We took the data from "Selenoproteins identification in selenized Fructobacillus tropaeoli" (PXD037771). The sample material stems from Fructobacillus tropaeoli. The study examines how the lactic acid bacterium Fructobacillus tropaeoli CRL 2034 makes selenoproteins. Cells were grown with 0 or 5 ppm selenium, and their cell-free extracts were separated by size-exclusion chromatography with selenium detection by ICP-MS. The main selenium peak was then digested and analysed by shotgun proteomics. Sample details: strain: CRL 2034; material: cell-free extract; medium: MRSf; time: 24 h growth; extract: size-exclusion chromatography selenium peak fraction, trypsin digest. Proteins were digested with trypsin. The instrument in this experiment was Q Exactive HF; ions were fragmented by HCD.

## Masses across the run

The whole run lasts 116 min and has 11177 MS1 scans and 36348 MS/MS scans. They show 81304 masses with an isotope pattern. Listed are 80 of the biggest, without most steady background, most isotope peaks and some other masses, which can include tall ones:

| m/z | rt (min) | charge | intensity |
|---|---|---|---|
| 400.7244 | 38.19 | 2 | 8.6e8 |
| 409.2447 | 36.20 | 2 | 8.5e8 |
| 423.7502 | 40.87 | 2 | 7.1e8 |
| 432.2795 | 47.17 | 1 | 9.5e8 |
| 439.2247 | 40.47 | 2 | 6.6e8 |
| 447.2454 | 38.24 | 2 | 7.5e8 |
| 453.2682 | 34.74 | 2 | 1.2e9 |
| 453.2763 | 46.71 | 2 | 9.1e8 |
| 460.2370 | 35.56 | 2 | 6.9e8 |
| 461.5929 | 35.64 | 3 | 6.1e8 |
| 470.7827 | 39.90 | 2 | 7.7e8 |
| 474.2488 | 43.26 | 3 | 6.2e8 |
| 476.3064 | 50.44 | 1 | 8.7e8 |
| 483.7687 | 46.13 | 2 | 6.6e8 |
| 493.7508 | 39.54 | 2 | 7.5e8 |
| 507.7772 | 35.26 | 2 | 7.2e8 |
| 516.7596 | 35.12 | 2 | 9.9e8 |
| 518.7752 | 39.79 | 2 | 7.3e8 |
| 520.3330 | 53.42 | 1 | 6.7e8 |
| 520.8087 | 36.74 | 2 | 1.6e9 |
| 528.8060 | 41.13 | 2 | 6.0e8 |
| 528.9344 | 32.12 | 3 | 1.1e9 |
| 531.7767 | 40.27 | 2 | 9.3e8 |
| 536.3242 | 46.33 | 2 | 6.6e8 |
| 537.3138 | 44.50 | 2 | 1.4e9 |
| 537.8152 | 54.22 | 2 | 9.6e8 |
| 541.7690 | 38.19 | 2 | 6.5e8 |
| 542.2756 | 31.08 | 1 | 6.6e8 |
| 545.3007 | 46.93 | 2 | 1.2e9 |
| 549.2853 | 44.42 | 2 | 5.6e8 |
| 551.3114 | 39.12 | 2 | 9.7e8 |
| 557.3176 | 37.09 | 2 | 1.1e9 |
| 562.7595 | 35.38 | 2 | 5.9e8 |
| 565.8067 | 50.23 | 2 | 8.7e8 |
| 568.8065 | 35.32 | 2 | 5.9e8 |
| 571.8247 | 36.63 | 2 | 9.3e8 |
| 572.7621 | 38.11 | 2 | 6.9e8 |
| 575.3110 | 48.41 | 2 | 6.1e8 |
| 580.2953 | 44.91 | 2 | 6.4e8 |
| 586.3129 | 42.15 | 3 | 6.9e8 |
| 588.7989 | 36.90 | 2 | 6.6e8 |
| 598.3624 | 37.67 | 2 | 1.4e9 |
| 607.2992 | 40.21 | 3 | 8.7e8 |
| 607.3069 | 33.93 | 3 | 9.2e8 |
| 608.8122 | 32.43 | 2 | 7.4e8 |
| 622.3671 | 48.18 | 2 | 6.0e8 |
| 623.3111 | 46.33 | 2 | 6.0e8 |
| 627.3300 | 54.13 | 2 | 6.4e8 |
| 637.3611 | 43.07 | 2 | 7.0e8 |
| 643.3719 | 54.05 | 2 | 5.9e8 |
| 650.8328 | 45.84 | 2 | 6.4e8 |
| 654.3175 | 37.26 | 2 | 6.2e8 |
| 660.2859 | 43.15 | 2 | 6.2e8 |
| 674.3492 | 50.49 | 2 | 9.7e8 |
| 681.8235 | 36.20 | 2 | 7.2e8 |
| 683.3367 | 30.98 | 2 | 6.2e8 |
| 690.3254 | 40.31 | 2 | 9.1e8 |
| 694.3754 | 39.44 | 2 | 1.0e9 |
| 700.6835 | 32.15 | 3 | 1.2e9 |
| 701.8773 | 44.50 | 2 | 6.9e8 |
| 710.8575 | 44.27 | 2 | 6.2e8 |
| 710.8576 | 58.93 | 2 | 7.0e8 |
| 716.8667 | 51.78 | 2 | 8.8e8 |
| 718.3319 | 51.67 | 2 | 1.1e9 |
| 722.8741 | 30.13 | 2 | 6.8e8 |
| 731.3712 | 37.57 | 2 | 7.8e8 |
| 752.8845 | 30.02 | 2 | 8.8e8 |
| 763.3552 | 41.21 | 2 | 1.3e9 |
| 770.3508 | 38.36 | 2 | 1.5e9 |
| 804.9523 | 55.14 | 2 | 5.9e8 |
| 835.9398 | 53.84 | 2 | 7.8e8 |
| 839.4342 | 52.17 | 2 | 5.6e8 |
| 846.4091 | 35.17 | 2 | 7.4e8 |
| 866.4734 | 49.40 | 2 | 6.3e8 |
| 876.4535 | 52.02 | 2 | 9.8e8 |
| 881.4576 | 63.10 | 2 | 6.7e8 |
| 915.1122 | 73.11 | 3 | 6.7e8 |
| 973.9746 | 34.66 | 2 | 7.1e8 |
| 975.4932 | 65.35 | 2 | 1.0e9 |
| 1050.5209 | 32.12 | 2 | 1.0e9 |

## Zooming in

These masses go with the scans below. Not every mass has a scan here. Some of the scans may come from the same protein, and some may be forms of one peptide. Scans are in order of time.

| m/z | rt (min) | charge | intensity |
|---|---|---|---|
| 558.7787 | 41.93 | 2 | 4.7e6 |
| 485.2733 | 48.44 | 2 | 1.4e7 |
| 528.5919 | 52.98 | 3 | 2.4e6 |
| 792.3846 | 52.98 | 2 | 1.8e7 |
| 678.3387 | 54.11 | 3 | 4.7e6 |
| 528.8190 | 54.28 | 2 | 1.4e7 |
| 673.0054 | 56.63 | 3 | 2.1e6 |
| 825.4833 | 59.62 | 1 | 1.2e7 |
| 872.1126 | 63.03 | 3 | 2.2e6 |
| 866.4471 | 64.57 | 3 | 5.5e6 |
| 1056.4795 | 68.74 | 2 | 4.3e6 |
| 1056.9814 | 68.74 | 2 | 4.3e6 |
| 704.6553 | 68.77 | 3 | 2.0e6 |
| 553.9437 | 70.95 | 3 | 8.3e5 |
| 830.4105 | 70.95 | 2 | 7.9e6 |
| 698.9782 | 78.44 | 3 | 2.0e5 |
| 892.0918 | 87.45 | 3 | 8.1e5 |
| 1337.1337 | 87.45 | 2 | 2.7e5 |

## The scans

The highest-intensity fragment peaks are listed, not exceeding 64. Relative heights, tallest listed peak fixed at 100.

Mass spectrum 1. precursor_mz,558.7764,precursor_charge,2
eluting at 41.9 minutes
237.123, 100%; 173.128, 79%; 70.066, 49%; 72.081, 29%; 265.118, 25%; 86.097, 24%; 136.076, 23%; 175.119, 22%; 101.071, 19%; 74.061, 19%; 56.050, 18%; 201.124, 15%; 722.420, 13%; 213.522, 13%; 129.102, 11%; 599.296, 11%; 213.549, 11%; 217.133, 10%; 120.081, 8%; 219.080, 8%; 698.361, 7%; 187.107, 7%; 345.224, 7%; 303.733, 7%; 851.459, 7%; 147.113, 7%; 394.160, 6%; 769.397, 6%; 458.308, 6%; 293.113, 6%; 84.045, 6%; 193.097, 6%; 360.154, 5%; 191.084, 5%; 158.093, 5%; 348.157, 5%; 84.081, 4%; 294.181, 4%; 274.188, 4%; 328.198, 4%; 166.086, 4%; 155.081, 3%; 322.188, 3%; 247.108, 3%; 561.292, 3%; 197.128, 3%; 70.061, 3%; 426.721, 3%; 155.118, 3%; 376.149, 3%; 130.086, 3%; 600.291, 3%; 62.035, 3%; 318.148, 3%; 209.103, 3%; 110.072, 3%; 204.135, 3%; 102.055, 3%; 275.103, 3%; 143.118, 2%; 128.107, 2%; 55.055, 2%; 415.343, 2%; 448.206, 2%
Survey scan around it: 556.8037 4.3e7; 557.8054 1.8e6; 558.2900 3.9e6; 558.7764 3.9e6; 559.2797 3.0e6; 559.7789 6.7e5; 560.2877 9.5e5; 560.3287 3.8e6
Best hit: TVM(ox)AVNYFR
Assignment confidence: 90%
Assignments:
imm V: 72.081
a1: 74.061
imm F: 120.081
imm Y: 136.076
y1-17: 158.093
a2: 173.128
y1: 175.119
b2: 201.124
VM(ox)A internal: 318.148
y2: 322.188
b3: 348.157
y4: 599.296
y5: 698.361
y6: 769.397
Probable second peptide in the scan: TYEYTIAVR (2+, m/z 558.29): b2 265.118, y2 274.188, y3 345.224, b3 394.160, y4 458.308, y6 722.420, y7 851.459

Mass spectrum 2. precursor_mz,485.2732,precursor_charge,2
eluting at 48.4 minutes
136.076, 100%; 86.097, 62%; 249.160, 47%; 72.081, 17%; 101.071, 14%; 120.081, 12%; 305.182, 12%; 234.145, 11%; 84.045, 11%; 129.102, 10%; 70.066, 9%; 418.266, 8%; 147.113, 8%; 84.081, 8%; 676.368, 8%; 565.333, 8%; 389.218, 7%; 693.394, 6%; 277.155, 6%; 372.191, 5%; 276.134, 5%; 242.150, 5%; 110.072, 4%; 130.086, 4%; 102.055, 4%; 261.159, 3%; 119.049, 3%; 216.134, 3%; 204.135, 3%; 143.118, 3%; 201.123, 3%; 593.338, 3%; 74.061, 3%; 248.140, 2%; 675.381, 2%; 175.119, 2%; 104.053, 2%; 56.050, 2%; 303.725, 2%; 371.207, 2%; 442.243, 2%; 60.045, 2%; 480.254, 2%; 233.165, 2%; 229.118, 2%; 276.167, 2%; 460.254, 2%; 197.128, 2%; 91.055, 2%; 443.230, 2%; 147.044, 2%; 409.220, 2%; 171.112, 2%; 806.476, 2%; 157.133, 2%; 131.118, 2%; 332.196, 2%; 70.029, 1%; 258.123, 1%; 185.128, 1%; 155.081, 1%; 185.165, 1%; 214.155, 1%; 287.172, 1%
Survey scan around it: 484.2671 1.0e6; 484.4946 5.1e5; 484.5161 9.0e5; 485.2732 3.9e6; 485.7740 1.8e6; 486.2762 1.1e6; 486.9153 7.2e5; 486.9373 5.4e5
Best hit: YLQFLASK
Assignment confidence: 99%
Assignments:
imm S: 60.045
imm Q-17: 84.045
imm K-17: 84.081
imm L/I: 86.097
imm Q: 101.071
imm F: 120.081
y1-18: 129.102
y1-17: 130.086
imm Y: 136.076
y1: 147.113
LA-28 internal: 157.133
LA internal: 185.128
y4-17^2+: 201.123
LQ-28 internal: 214.155
y2-18: 216.134
FL-28 internal: 233.165
y2: 234.145
LQ internal: 242.150
QF-28 internal: 248.140
a2: 249.160
FL internal: 261.159
QF internal: 276.134
b2: 277.155
y3-18: 287.172
y3: 305.182
FLA internal: 332.196
LQF internal: 389.218
y4: 418.266
QFLA internal: 460.254
y5: 565.333
y6-18: 675.381
y6-17: 676.368
y6: 693.394
y7: 806.476

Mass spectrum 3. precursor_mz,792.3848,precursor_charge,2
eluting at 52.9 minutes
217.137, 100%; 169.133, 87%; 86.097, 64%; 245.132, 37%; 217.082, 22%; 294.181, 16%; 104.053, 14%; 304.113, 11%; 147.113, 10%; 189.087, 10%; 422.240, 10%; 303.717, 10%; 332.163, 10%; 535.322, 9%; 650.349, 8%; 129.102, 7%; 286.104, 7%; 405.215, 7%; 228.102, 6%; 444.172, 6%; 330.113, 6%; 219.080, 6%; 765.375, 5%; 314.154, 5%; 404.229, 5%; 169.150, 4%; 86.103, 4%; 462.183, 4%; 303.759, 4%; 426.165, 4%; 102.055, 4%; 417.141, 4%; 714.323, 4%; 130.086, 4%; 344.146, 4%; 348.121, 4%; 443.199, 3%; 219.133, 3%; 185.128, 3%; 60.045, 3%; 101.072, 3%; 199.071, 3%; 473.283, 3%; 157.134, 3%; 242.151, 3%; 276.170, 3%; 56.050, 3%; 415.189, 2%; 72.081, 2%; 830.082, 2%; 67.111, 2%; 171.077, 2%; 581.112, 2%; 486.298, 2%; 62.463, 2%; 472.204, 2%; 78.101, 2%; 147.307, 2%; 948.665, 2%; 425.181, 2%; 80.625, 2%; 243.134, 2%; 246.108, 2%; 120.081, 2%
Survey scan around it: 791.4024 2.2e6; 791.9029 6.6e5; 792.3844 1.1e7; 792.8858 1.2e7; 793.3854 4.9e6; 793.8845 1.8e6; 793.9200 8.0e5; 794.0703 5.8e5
Best hit: LMSESSAIDDLQFK
Assignment confidence: 99%
Assignments:
imm S: 60.045
imm L/I: 86.097
imm Q: 101.072
imm E: 102.055
imm M: 104.053
imm F: 120.081
y1-18: 129.102
y1-17: 130.086
y1: 147.113
AI-28 internal: 157.134
AI internal: 185.128
SE-28 internal: 189.087
SE-18 internal: 199.071
SE internal: 217.082
a2: 217.137
MS internal: 219.080
LQ internal: 242.151
b2: 245.132
SSA internal: 246.108
y2-18: 276.170
SES-18 internal: 286.104
y2: 294.181
SES internal: 304.113
b3-18: 314.154
MSE-18 internal: 330.113
b3: 332.163
IDD internal: 344.146
MSE internal: 348.121
y3-18: 404.229
y3-17: 405.215
y3: 422.240
b4-18: 443.199
DDLQ internal: 472.204
y4: 535.322
y5: 650.349
y6: 765.375

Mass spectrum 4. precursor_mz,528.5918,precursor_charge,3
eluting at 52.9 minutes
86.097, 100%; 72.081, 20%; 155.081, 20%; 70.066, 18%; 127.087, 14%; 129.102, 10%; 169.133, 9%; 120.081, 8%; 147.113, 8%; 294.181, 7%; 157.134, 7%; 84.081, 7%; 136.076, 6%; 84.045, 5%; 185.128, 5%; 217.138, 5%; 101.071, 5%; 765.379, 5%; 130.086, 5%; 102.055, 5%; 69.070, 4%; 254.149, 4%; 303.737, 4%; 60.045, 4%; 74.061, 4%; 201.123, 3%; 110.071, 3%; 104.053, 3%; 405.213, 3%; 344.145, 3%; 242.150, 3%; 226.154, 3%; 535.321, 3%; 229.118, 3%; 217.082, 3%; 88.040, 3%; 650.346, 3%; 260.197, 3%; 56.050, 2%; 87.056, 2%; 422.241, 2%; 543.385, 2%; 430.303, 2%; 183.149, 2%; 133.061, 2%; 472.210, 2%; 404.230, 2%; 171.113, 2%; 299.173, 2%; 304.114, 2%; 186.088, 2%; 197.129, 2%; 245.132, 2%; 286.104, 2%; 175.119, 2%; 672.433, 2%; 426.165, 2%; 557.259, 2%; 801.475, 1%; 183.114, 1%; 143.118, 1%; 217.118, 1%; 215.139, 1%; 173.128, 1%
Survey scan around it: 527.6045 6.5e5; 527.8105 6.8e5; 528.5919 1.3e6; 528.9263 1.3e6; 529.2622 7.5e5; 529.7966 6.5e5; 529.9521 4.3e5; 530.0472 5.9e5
The same neutral mass as scan 3, in a different charge state and at about the same time. Recurring here: that scan's b2, y1, y2, y3, y4, y5 and y6.
Best hit: LMSESSAIDDLQFK
Assignment confidence: 99%
Assignments:
imm S: 60.045
y1^2+: 74.061
imm E-18: 84.045
imm K-17: 84.081
imm L/I: 86.097
imm D: 88.040
imm Q: 101.071
imm E: 102.055
imm M: 104.053
imm F: 120.081
y1-18: 129.102
y1-17: 130.086
y1: 147.113
AI-28 internal: 157.134
AI internal: 185.128
ID-28 internal: 201.123
SE internal: 217.082
a2: 217.138
ID internal: 229.118
LQ internal: 242.150
b2: 245.132
SES-18 internal: 286.104
y2: 294.181
SES internal: 304.114
IDD internal: 344.145
y3-18: 404.230
y3-17: 405.213
y3: 422.241
y4: 535.321
y5: 650.346
y6: 765.379
Probable second peptide in the scan: GPVEELGLLK (2+, m/z 527.81): b2 155.081, b3 254.149, y2 260.197, y4 430.303, y5 543.385, y6 672.433, y7 801.475

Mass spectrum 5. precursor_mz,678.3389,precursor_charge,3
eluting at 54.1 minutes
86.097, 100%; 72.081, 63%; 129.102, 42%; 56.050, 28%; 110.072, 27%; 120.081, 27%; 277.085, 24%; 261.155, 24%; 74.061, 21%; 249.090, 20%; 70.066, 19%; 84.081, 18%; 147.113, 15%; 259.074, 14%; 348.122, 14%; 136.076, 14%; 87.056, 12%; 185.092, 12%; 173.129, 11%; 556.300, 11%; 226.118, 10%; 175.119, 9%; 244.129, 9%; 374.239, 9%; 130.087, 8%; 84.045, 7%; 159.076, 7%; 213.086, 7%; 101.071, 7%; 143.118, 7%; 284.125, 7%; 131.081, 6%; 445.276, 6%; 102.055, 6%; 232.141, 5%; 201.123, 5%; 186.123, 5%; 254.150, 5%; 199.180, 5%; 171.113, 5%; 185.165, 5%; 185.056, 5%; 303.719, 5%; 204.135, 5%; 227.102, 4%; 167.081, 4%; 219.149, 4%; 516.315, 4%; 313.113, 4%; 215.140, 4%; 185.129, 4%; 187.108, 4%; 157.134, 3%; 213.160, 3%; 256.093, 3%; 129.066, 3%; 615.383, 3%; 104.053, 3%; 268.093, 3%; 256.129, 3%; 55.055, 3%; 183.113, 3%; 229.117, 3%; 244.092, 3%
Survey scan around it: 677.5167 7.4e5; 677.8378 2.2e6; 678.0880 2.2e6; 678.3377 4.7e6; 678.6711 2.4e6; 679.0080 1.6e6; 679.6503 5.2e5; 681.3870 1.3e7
Best hit: M(ox)EAGLTGVDHYLDVAALNK
Assignment confidence: 90%
Assignments:
imm V: 72.081
y1^2+: 74.061
imm E-18: 84.045
imm K-17: 84.081
imm L/I: 86.097
imm N: 87.056
AG-28 internal: 101.071
imm E: 102.055
imm M: 104.053
imm H: 110.072
AG internal: 129.066
y1-18: 129.102
y1-17: 130.087
y2^2+: 131.081
imm Y: 136.076
GL-28 internal: 143.118
y1: 147.113
AL-28 internal: 157.134
TG internal: 159.076
GL internal: 171.113
AL internal: 185.129
LD-28 internal: 201.123
b2-64: 213.086
LT internal: 215.140
LD internal: 229.117
y2-17: 244.129
a2: 249.090
b2-18: 259.074
y2: 261.155
b2: 277.085
b3-64: 284.125
b3: 348.122
y3: 374.239
y4: 445.276
y5: 516.315
y6: 615.383

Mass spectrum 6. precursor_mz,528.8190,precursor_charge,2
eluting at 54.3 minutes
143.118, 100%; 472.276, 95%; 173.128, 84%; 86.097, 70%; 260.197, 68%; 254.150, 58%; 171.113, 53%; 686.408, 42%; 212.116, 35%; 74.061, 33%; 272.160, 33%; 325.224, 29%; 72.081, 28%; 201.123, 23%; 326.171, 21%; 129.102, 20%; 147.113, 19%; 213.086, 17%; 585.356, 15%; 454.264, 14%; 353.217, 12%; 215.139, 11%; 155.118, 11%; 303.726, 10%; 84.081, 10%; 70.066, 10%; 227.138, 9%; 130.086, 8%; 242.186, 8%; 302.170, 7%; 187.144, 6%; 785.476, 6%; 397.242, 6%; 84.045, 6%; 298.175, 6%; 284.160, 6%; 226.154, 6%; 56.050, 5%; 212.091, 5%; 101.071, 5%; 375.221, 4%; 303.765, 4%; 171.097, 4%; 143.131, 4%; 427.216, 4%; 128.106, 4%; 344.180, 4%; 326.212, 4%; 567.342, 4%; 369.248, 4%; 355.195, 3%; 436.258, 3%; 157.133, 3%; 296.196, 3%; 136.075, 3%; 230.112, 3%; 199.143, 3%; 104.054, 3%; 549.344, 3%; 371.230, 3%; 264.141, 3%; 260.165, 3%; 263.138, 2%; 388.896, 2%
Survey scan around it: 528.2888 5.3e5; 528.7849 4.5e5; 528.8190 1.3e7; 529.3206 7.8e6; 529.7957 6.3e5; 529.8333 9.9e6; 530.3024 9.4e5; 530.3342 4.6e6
Best hit: GLTVTLPDLK
Assignment confidence: 99%
Assignments:
imm P: 70.066
imm V: 72.081
imm T: 74.061
imm K-17: 84.081
imm L/I: 86.097
y1-18: 129.102
y1-17: 130.086
a2: 143.118
y1: 147.113
b2: 171.113
TV-28 internal: 173.128
LT-28 internal: 187.144
TV internal: 201.123
PD internal: 213.086
LT internal: 215.139
y2-18: 242.186
b3-18: 254.150
y2: 260.197
b3: 272.160
TVT-18 internal: 284.160
TVT internal: 302.170
LPD internal: 326.171
b4-18: 353.217
b4: 371.230
y3: 375.221
TLPD internal: 427.216
b5-18: 454.264
b5: 472.276
b6: 585.356
y6: 686.408
y7: 785.476

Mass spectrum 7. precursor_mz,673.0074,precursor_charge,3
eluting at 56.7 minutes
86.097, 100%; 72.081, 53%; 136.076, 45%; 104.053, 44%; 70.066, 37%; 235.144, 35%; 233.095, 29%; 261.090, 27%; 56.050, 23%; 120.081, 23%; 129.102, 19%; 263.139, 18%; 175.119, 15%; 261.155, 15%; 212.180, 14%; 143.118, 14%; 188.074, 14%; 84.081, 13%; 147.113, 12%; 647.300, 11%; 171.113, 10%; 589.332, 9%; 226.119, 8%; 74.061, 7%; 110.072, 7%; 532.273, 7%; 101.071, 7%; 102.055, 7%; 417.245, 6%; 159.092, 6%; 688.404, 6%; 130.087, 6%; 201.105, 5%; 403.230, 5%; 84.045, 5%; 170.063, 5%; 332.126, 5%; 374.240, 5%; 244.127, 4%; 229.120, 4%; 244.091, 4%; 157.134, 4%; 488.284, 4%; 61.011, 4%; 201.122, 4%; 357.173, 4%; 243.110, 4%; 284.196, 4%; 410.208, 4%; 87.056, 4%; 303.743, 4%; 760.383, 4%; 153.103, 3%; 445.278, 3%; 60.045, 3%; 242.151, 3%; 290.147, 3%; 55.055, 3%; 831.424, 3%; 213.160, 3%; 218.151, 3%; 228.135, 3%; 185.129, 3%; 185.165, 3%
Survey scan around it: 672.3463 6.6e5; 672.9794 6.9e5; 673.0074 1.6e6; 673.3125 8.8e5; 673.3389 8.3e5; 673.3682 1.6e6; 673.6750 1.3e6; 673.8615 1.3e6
Relative to scan 5, the neutral mass is about 15.99 Da lighter. The peaks in common include that scan's y1, y1^2+, y2, y3 and y4. Moved by the same mass: that scan's b2 to 261.090, b3 to 332.126.
Best hit: MEAGLTGVDHYLDVAALNK
Assignment confidence: 90%
Assignments:
imm V: 72.081
y1^2+: 74.061
imm E-18: 84.045
imm K-17: 84.081
imm L/I: 86.097
imm N: 87.056
imm E: 102.055
imm M: 104.053
imm H: 110.072
y1-18: 129.102
y1-17: 130.087
imm Y: 136.076
GL-28 internal: 143.118
y1: 147.113
AL-28 internal: 157.134
GL internal: 171.113
AL internal: 185.129
LD-28 internal: 201.122
LN internal: 228.135
LD internal: 229.120
a2: 233.095
AGL internal: 242.151
y2-17: 244.127
b2: 261.090
y2: 261.155
b3: 332.126
y3: 374.240
y4: 445.278
Probable second peptide in the scan: VYFAGNAM(ox)SPMALDELDR (3+, m/z 672.64): y1 175.119, b2 263.139, y2 290.147, y3 403.230, b3 410.208, y4 532.273, y5 647.300, y6 760.383, y7 831.424

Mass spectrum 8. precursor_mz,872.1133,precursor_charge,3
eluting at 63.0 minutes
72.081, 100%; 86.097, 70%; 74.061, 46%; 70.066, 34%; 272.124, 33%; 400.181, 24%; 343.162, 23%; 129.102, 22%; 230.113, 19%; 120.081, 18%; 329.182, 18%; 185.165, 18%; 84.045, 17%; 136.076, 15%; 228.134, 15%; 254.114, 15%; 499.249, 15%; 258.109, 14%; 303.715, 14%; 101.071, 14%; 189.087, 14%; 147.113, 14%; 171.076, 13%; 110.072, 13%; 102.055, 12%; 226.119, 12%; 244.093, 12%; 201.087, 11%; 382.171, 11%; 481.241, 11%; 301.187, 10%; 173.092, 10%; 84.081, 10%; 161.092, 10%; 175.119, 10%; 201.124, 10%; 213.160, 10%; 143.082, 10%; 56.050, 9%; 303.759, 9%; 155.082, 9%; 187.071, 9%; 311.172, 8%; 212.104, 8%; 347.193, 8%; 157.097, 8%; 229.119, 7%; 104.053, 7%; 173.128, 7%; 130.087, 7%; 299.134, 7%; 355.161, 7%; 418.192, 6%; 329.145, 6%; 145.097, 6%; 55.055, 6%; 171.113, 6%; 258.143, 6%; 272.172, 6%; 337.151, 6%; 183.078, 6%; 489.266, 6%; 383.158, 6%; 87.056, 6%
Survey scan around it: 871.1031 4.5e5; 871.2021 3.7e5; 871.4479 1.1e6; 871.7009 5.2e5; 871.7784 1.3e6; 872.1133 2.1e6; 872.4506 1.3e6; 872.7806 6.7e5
Best hit: TSTAGVVSDQEM(ox)ALLQALHQGLAEK as its M+1 isotope
Assignment confidence: 35%
Assignments:
imm V: 72.081
y1^2+: 74.061
imm E-18: 84.045
imm K-17: 84.081
imm L/I: 86.097
imm Q: 101.071
imm E: 102.055
imm M: 104.053
imm H: 110.072
y1-18: 129.102
y1-17: 130.087
TA-28 internal: 145.097
y1: 147.113
TA-18 internal: 155.082
GV internal: 157.097
a2: 161.092
b2-18: 171.076
GL internal: 171.113
TA internal: 173.092
AE-18 internal: 183.078
b2: 189.087
AE internal: 201.087
TAG-18 internal: 212.104
AGV internal: 228.134
TAG internal: 230.113
DQ internal: 244.093
QE internal: 258.109
y2-18: 258.143
b3-18: 272.124
y3-18: 329.182
b4-18: 343.162
y3: 347.193
b5-18: 400.181
b5: 418.192
b6-18: 499.249

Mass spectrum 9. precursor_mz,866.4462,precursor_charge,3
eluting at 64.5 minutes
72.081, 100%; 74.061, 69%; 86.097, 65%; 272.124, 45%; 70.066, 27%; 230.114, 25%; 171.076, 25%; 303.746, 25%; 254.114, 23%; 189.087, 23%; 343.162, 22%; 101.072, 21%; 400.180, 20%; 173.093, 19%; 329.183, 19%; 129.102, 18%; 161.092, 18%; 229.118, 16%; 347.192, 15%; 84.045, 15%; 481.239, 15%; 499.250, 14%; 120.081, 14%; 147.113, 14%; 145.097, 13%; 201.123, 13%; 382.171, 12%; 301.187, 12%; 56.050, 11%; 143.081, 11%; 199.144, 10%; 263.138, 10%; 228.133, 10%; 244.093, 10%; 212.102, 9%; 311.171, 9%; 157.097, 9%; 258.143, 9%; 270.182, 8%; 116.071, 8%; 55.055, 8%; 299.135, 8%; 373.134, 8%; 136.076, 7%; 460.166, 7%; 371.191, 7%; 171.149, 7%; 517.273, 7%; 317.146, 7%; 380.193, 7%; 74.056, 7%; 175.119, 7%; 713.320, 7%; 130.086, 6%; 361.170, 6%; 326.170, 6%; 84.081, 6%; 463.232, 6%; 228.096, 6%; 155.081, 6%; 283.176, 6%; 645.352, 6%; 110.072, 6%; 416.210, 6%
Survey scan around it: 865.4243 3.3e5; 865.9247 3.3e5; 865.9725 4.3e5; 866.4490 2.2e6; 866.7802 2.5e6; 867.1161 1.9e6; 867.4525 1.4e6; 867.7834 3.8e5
Best hit: TSTAGVVSDQEMALLQALHQGLAEK
Assignment confidence: 60%
Assignments:
imm V: 72.081
y1^2+: 74.061
imm E-18: 84.045
imm K-17: 84.081
imm L/I: 86.097
imm Q: 101.072
imm H: 110.072
y1-18: 129.102
y1-17: 130.086
TA-28 internal: 145.097
y1: 147.113
TA-18 internal: 155.081
GV internal: 157.097
a2: 161.092
b2-18: 171.076
VV-28 internal: 171.149
TA internal: 173.093
b2: 189.087
VV internal: 199.144
TAG-18 internal: 212.102
AGV internal: 228.133
TAG internal: 230.114
DQ internal: 244.093
y2-18: 258.143
b3-18: 272.124
STAG internal: 317.146
y3-18: 329.183
b4-18: 343.162
y3: 347.192
b4: 361.170
GLAE internal: 371.191
DQE internal: 373.134
b5-18: 400.180
SDQE internal: 460.166
b6-18: 499.250
y6: 645.352

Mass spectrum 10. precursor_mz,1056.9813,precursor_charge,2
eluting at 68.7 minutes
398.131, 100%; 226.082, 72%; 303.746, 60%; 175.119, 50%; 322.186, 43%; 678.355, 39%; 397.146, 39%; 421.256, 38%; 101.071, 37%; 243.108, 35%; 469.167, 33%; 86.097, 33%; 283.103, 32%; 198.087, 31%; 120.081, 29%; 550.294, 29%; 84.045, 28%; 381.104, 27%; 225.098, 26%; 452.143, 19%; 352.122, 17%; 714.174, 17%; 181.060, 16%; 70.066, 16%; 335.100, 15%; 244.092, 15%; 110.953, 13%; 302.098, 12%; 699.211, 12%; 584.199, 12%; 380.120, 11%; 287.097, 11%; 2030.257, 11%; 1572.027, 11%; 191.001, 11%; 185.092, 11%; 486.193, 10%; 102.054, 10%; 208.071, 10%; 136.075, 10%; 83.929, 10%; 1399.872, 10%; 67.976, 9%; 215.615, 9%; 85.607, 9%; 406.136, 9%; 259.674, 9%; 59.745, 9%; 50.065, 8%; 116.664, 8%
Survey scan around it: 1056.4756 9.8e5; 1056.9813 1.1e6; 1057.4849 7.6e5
Best hit: QNGDADDFDLETIQEVFR as its M+1 isotope
Assignment confidence: 90%
Assignments:
imm E-18: 84.045
imm L/I: 86.097
a1: 101.071
imm E: 102.054
imm F: 120.081
y1: 175.119
b2-18: 225.098
b2-17: 226.082
b2: 243.108
GDA internal: 244.092
b3-17: 283.103
NGD internal: 287.097
DAD internal: 302.098
y2: 322.186
b4-18: 397.146
b4-17: 398.131
y3: 421.256
b5-17: 469.167
b5: 486.193
y4: 550.294
b6-17: 584.199
y5: 678.355

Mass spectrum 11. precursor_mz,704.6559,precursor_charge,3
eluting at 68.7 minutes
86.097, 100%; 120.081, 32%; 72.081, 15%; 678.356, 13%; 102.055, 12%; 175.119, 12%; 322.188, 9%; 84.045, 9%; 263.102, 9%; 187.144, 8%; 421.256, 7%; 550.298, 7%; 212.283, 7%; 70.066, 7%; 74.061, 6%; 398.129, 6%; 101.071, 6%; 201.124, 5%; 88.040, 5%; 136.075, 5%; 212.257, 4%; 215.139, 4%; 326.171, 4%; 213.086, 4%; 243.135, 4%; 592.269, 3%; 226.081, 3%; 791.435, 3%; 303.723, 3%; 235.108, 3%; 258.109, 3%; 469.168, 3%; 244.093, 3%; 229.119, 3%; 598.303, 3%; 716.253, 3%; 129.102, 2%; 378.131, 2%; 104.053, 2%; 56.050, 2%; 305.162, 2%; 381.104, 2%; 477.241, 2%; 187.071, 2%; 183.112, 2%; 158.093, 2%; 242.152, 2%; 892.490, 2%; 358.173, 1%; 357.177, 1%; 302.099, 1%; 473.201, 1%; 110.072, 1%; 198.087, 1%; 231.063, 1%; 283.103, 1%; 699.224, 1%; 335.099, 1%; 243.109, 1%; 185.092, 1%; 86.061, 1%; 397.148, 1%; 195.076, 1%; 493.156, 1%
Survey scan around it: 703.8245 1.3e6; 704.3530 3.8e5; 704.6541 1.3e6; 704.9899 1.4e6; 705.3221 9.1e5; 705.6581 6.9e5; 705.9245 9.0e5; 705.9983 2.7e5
Best hit: QNGDADDFDLETIQEVFR
Assignment confidence: 99%
Assignments:
imm V: 72.081
imm T: 74.061
imm E-18: 84.045
imm L/I: 86.097
imm D: 88.040
a1: 101.071
imm E: 102.055
imm F: 120.081
y1-17: 158.093
y1: 175.119
DA internal: 187.071
TI-28 internal: 187.144
DL-28 internal: 201.124
TI internal: 215.139
b2-17: 226.081
DL internal: 229.119
DD internal: 231.063
DF-28 internal: 235.108
b2: 243.109
LE internal: 243.135
GDA internal: 244.093
QE internal: 258.109
DF internal: 263.102
b3-17: 283.103
DAD internal: 302.099
y2-17: 305.162
y2: 322.188
QEV internal: 357.177
DDF internal: 378.131
b4-18: 397.148
b4-17: 398.129
y3: 421.256
b5-17: 469.168
DDFD internal: 493.156
y4: 550.298
y5: 678.356
b7-17: 699.224
b7: 716.253
y6: 791.435
y7: 892.490

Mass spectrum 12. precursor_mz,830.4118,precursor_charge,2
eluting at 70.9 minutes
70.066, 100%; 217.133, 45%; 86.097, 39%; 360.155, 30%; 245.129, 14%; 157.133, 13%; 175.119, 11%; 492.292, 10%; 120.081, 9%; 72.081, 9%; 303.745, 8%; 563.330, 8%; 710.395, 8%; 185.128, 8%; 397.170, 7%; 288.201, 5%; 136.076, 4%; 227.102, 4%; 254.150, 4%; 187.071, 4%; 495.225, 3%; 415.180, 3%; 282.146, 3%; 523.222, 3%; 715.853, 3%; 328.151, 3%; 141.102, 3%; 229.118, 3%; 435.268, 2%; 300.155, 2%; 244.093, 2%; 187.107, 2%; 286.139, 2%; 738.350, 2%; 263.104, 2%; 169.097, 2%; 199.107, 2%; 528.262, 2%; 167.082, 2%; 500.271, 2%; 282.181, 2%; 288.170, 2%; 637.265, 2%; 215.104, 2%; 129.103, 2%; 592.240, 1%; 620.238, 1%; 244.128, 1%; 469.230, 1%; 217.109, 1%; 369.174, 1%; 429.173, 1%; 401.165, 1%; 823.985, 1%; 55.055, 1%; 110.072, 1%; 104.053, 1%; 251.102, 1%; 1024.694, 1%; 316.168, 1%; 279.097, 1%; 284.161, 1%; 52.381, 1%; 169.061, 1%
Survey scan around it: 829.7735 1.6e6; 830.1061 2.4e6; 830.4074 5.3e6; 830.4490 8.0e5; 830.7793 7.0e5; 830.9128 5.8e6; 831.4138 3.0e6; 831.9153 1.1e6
Best hit: LAPFDYNEFAGFLR
Assignment confidence: 99%
Assignments:
imm P: 70.066
imm L/I: 86.097
imm F: 120.081
imm Y: 136.076
AP-28 internal: 141.102
a2: 157.133
AP internal: 169.097
y1: 175.119
b2: 185.128
PF-28 internal: 217.133
NE internal: 244.093
PF internal: 245.129
DY-28 internal: 251.102
FD internal: 263.104
DY internal: 279.097
b3: 282.181
y2: 288.201
APF internal: 316.168
PFD internal: 360.155
y3: 435.268
y4: 492.292
PFDY internal: 523.222
y5: 563.330
PFDYN internal: 637.265
y6: 710.395
y12^2+: 738.350

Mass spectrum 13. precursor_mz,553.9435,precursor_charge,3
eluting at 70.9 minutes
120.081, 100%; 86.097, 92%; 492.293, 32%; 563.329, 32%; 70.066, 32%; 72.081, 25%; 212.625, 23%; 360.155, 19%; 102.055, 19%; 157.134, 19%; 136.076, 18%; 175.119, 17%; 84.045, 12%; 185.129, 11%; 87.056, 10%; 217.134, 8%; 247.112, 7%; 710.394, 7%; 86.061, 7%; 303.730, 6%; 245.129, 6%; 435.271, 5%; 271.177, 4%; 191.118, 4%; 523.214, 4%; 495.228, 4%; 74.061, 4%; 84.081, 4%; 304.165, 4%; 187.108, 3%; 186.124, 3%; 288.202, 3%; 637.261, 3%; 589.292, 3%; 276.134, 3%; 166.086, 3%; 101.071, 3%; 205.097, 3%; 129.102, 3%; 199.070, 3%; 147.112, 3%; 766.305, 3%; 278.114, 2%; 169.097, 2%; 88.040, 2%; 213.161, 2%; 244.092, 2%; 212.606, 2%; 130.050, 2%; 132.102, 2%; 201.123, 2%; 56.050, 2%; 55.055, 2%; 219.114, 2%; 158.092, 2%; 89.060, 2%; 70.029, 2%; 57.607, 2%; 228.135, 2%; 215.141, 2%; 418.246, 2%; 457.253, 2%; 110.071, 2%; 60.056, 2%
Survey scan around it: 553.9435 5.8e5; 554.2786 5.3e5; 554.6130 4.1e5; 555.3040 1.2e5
Same neutral mass as scan 12, at another charge and at about the same time. Shared peaks include scan 12's b2, y1, y2, y3, y4, y5 and y6.
Best hit: LAPFDYNEFAGFLR
Assignment confidence: 99%
Assignments:
imm P: 70.066
imm E-18: 84.045
imm L/I: 86.097
imm N: 87.056
imm D: 88.040
imm E: 102.055
imm F: 120.081
imm Y: 136.076
a2: 157.134
y1-17: 158.092
AP internal: 169.097
y1: 175.119
b2: 185.129
FA-28 internal: 191.118
GF internal: 205.097
PF-28 internal: 217.134
FA internal: 219.114
NE internal: 244.092
PF internal: 245.129
y2-17: 271.177
FAG internal: 276.134
YN internal: 278.114
y2: 288.202
PFD internal: 360.155
y3-17: 418.246
y3: 435.271
y4: 492.293
y5: 563.329
PFDYN internal: 637.261
y6: 710.394
PFDYNE internal: 766.305

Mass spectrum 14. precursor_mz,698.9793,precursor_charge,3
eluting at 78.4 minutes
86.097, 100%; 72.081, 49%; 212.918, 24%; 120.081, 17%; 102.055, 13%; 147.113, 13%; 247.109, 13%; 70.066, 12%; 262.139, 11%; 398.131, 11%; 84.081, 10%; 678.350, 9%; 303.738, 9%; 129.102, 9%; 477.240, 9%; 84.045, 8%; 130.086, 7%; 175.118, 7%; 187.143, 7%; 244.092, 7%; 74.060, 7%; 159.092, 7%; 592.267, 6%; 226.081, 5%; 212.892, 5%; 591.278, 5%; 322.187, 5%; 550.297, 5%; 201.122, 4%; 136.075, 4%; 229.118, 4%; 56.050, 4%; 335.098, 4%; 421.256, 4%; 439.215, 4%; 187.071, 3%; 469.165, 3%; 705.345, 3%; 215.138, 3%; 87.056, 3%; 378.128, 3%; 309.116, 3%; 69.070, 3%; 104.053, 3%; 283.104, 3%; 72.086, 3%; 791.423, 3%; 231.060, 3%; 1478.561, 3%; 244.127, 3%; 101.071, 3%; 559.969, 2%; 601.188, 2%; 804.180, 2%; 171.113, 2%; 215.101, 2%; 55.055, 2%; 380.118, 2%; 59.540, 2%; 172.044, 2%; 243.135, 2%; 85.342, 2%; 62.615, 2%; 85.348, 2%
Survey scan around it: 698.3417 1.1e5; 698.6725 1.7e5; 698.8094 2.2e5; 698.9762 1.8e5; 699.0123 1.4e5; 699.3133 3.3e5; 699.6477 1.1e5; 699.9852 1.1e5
Against scan 11, this peptide measures about 17.03 Da lighter. Recurring here: that scan's y1, y2, y3, y4 and y5. Shifted by that mass: scan 11's b2 to 226.081.
Best hit: (pyro)-QNGDADDFDLETIQEVFR
Assignment confidence: 99%
Assignments:
imm V: 72.081
imm T: 74.060
a1: 84.045
imm L/I: 86.097
imm N: 87.056
imm Q: 101.071
imm E: 102.055
imm F: 120.081
y1: 175.118
DA internal: 187.071
TI-28 internal: 187.143
DL-28 internal: 201.122
TI internal: 215.138
b2: 226.081
DL internal: 229.118
DD internal: 231.060
LE internal: 243.135
GDA internal: 244.092
b3: 283.104
y2: 322.187
DDF internal: 378.128
b4-18: 380.118
b4: 398.131
y3: 421.256
b5: 469.165
y4: 550.297
y5: 678.350

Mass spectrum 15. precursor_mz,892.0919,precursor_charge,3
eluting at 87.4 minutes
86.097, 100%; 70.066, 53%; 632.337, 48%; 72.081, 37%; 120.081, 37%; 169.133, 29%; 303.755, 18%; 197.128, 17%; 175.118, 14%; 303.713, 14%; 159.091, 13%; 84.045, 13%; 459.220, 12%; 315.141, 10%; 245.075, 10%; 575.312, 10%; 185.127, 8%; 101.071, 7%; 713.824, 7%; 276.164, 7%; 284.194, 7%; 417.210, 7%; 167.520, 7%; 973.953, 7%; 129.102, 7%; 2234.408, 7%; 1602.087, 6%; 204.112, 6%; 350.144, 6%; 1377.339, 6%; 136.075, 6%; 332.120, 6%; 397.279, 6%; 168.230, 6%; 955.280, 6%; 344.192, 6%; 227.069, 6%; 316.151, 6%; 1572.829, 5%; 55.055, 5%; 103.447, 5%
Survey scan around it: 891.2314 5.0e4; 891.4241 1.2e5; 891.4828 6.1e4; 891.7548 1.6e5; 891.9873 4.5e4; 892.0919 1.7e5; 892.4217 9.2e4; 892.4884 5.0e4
Best hit: EDLFDYWQPVFDSLDGLGGEITR as its M+2 isotope
Assignment confidence: 60%
Assignments:
imm P: 70.066
imm V: 72.081
imm E-18: 84.045
imm L/I: 86.097
imm Q: 101.071
imm F: 120.081
imm Y: 136.075
imm W: 159.091
PV-28 internal: 169.133
y1: 175.118
PV internal: 197.128
b2: 245.075
y2: 276.164
WQ internal: 315.141
DSL internal: 316.151
PVF internal: 344.192
PVFD internal: 459.220
y5: 575.312
y6: 632.337

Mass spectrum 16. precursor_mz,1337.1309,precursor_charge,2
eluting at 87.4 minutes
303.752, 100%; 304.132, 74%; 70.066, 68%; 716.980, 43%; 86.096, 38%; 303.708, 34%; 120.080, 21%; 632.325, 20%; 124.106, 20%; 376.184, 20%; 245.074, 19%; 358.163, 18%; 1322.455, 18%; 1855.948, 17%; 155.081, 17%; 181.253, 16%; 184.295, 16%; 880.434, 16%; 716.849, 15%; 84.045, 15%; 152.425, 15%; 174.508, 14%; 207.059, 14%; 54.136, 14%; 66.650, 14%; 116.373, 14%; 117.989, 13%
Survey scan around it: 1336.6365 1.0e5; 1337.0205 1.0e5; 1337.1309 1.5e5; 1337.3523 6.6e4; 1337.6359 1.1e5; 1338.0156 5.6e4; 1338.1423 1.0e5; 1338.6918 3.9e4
Best hit: no peptide assigned

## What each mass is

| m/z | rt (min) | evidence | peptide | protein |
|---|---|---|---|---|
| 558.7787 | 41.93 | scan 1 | TVM(ox)AVNYFR | Metaphase chromosome protein 1 (A0ABN9YX86) |
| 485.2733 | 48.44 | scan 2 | YLQFLASK | Metaphase chromosome protein 1 (A0ABN9YX86) |
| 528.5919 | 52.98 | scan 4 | LMSESSAIDDLQFK | Metaphase chromosome protein 1 (A0ABN9YX86) |
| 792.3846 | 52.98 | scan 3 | LMSESSAIDDLQFK | Metaphase chromosome protein 1 (A0ABN9YX86) |
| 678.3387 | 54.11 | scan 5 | M(ox)EAGLTGVDHYLDVAALNK | Metaphase chromosome protein 1 (A0ABN9YX86) |
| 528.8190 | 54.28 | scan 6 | GLTVTLPDLK | Metaphase chromosome protein 1 (A0ABN9YX86) |
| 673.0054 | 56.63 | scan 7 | MEAGLTGVDHYLDVAALNK | Metaphase chromosome protein 1 (A0ABN9YX86) |
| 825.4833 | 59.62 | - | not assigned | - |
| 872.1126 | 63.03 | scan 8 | TSTAGVVSDQEM(ox)ALLQALHQGLAEK as its M+1 isotope (only a guess) | Metaphase chromosome protein 1 (A0ABN9YX86), if the peptide is right |
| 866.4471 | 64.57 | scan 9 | TSTAGVVSDQEMALLQALHQGLAEK (uncertain) | Metaphase chromosome protein 1 (A0ABN9YX86), if the peptide is right |
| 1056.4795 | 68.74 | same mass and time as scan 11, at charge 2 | QNGDADDFDLETIQEVFR | Metaphase chromosome protein 1 (A0ABN9YX86) |
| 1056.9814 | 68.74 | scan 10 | QNGDADDFDLETIQEVFR as its M+1 isotope | Metaphase chromosome protein 1 (A0ABN9YX86) |
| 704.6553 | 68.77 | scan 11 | QNGDADDFDLETIQEVFR | Metaphase chromosome protein 1 (A0ABN9YX86) |
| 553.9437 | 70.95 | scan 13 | LAPFDYNEFAGFLR | Metaphase chromosome protein 1 (A0ABN9YX86) |
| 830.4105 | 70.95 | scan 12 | LAPFDYNEFAGFLR | Metaphase chromosome protein 1 (A0ABN9YX86) |
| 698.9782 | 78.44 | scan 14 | (pyro)-QNGDADDFDLETIQEVFR | Metaphase chromosome protein 1 (A0ABN9YX86) |
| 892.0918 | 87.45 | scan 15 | EDLFDYWQPVFDSLDGLGGEITR as its M+2 isotope (uncertain) | Metaphase chromosome protein 1 (A0ABN9YX86), if the peptide is right |
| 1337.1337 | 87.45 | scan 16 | not assigned | - |

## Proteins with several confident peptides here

- Scans 1, 2, 3, 4, 5, 6, 7, 10, 11, 12, 13 and 14: 7 peptides of Metaphase chromosome protein 1 (R53137_KAKDMLNK_01022, A0ABN9YX86). These scans cover residues 27-40, 149-157, 166-179, 183-210, 309-316 and 325-343 of its 360 residues. Scans 8, 9 and 15 may belong here too.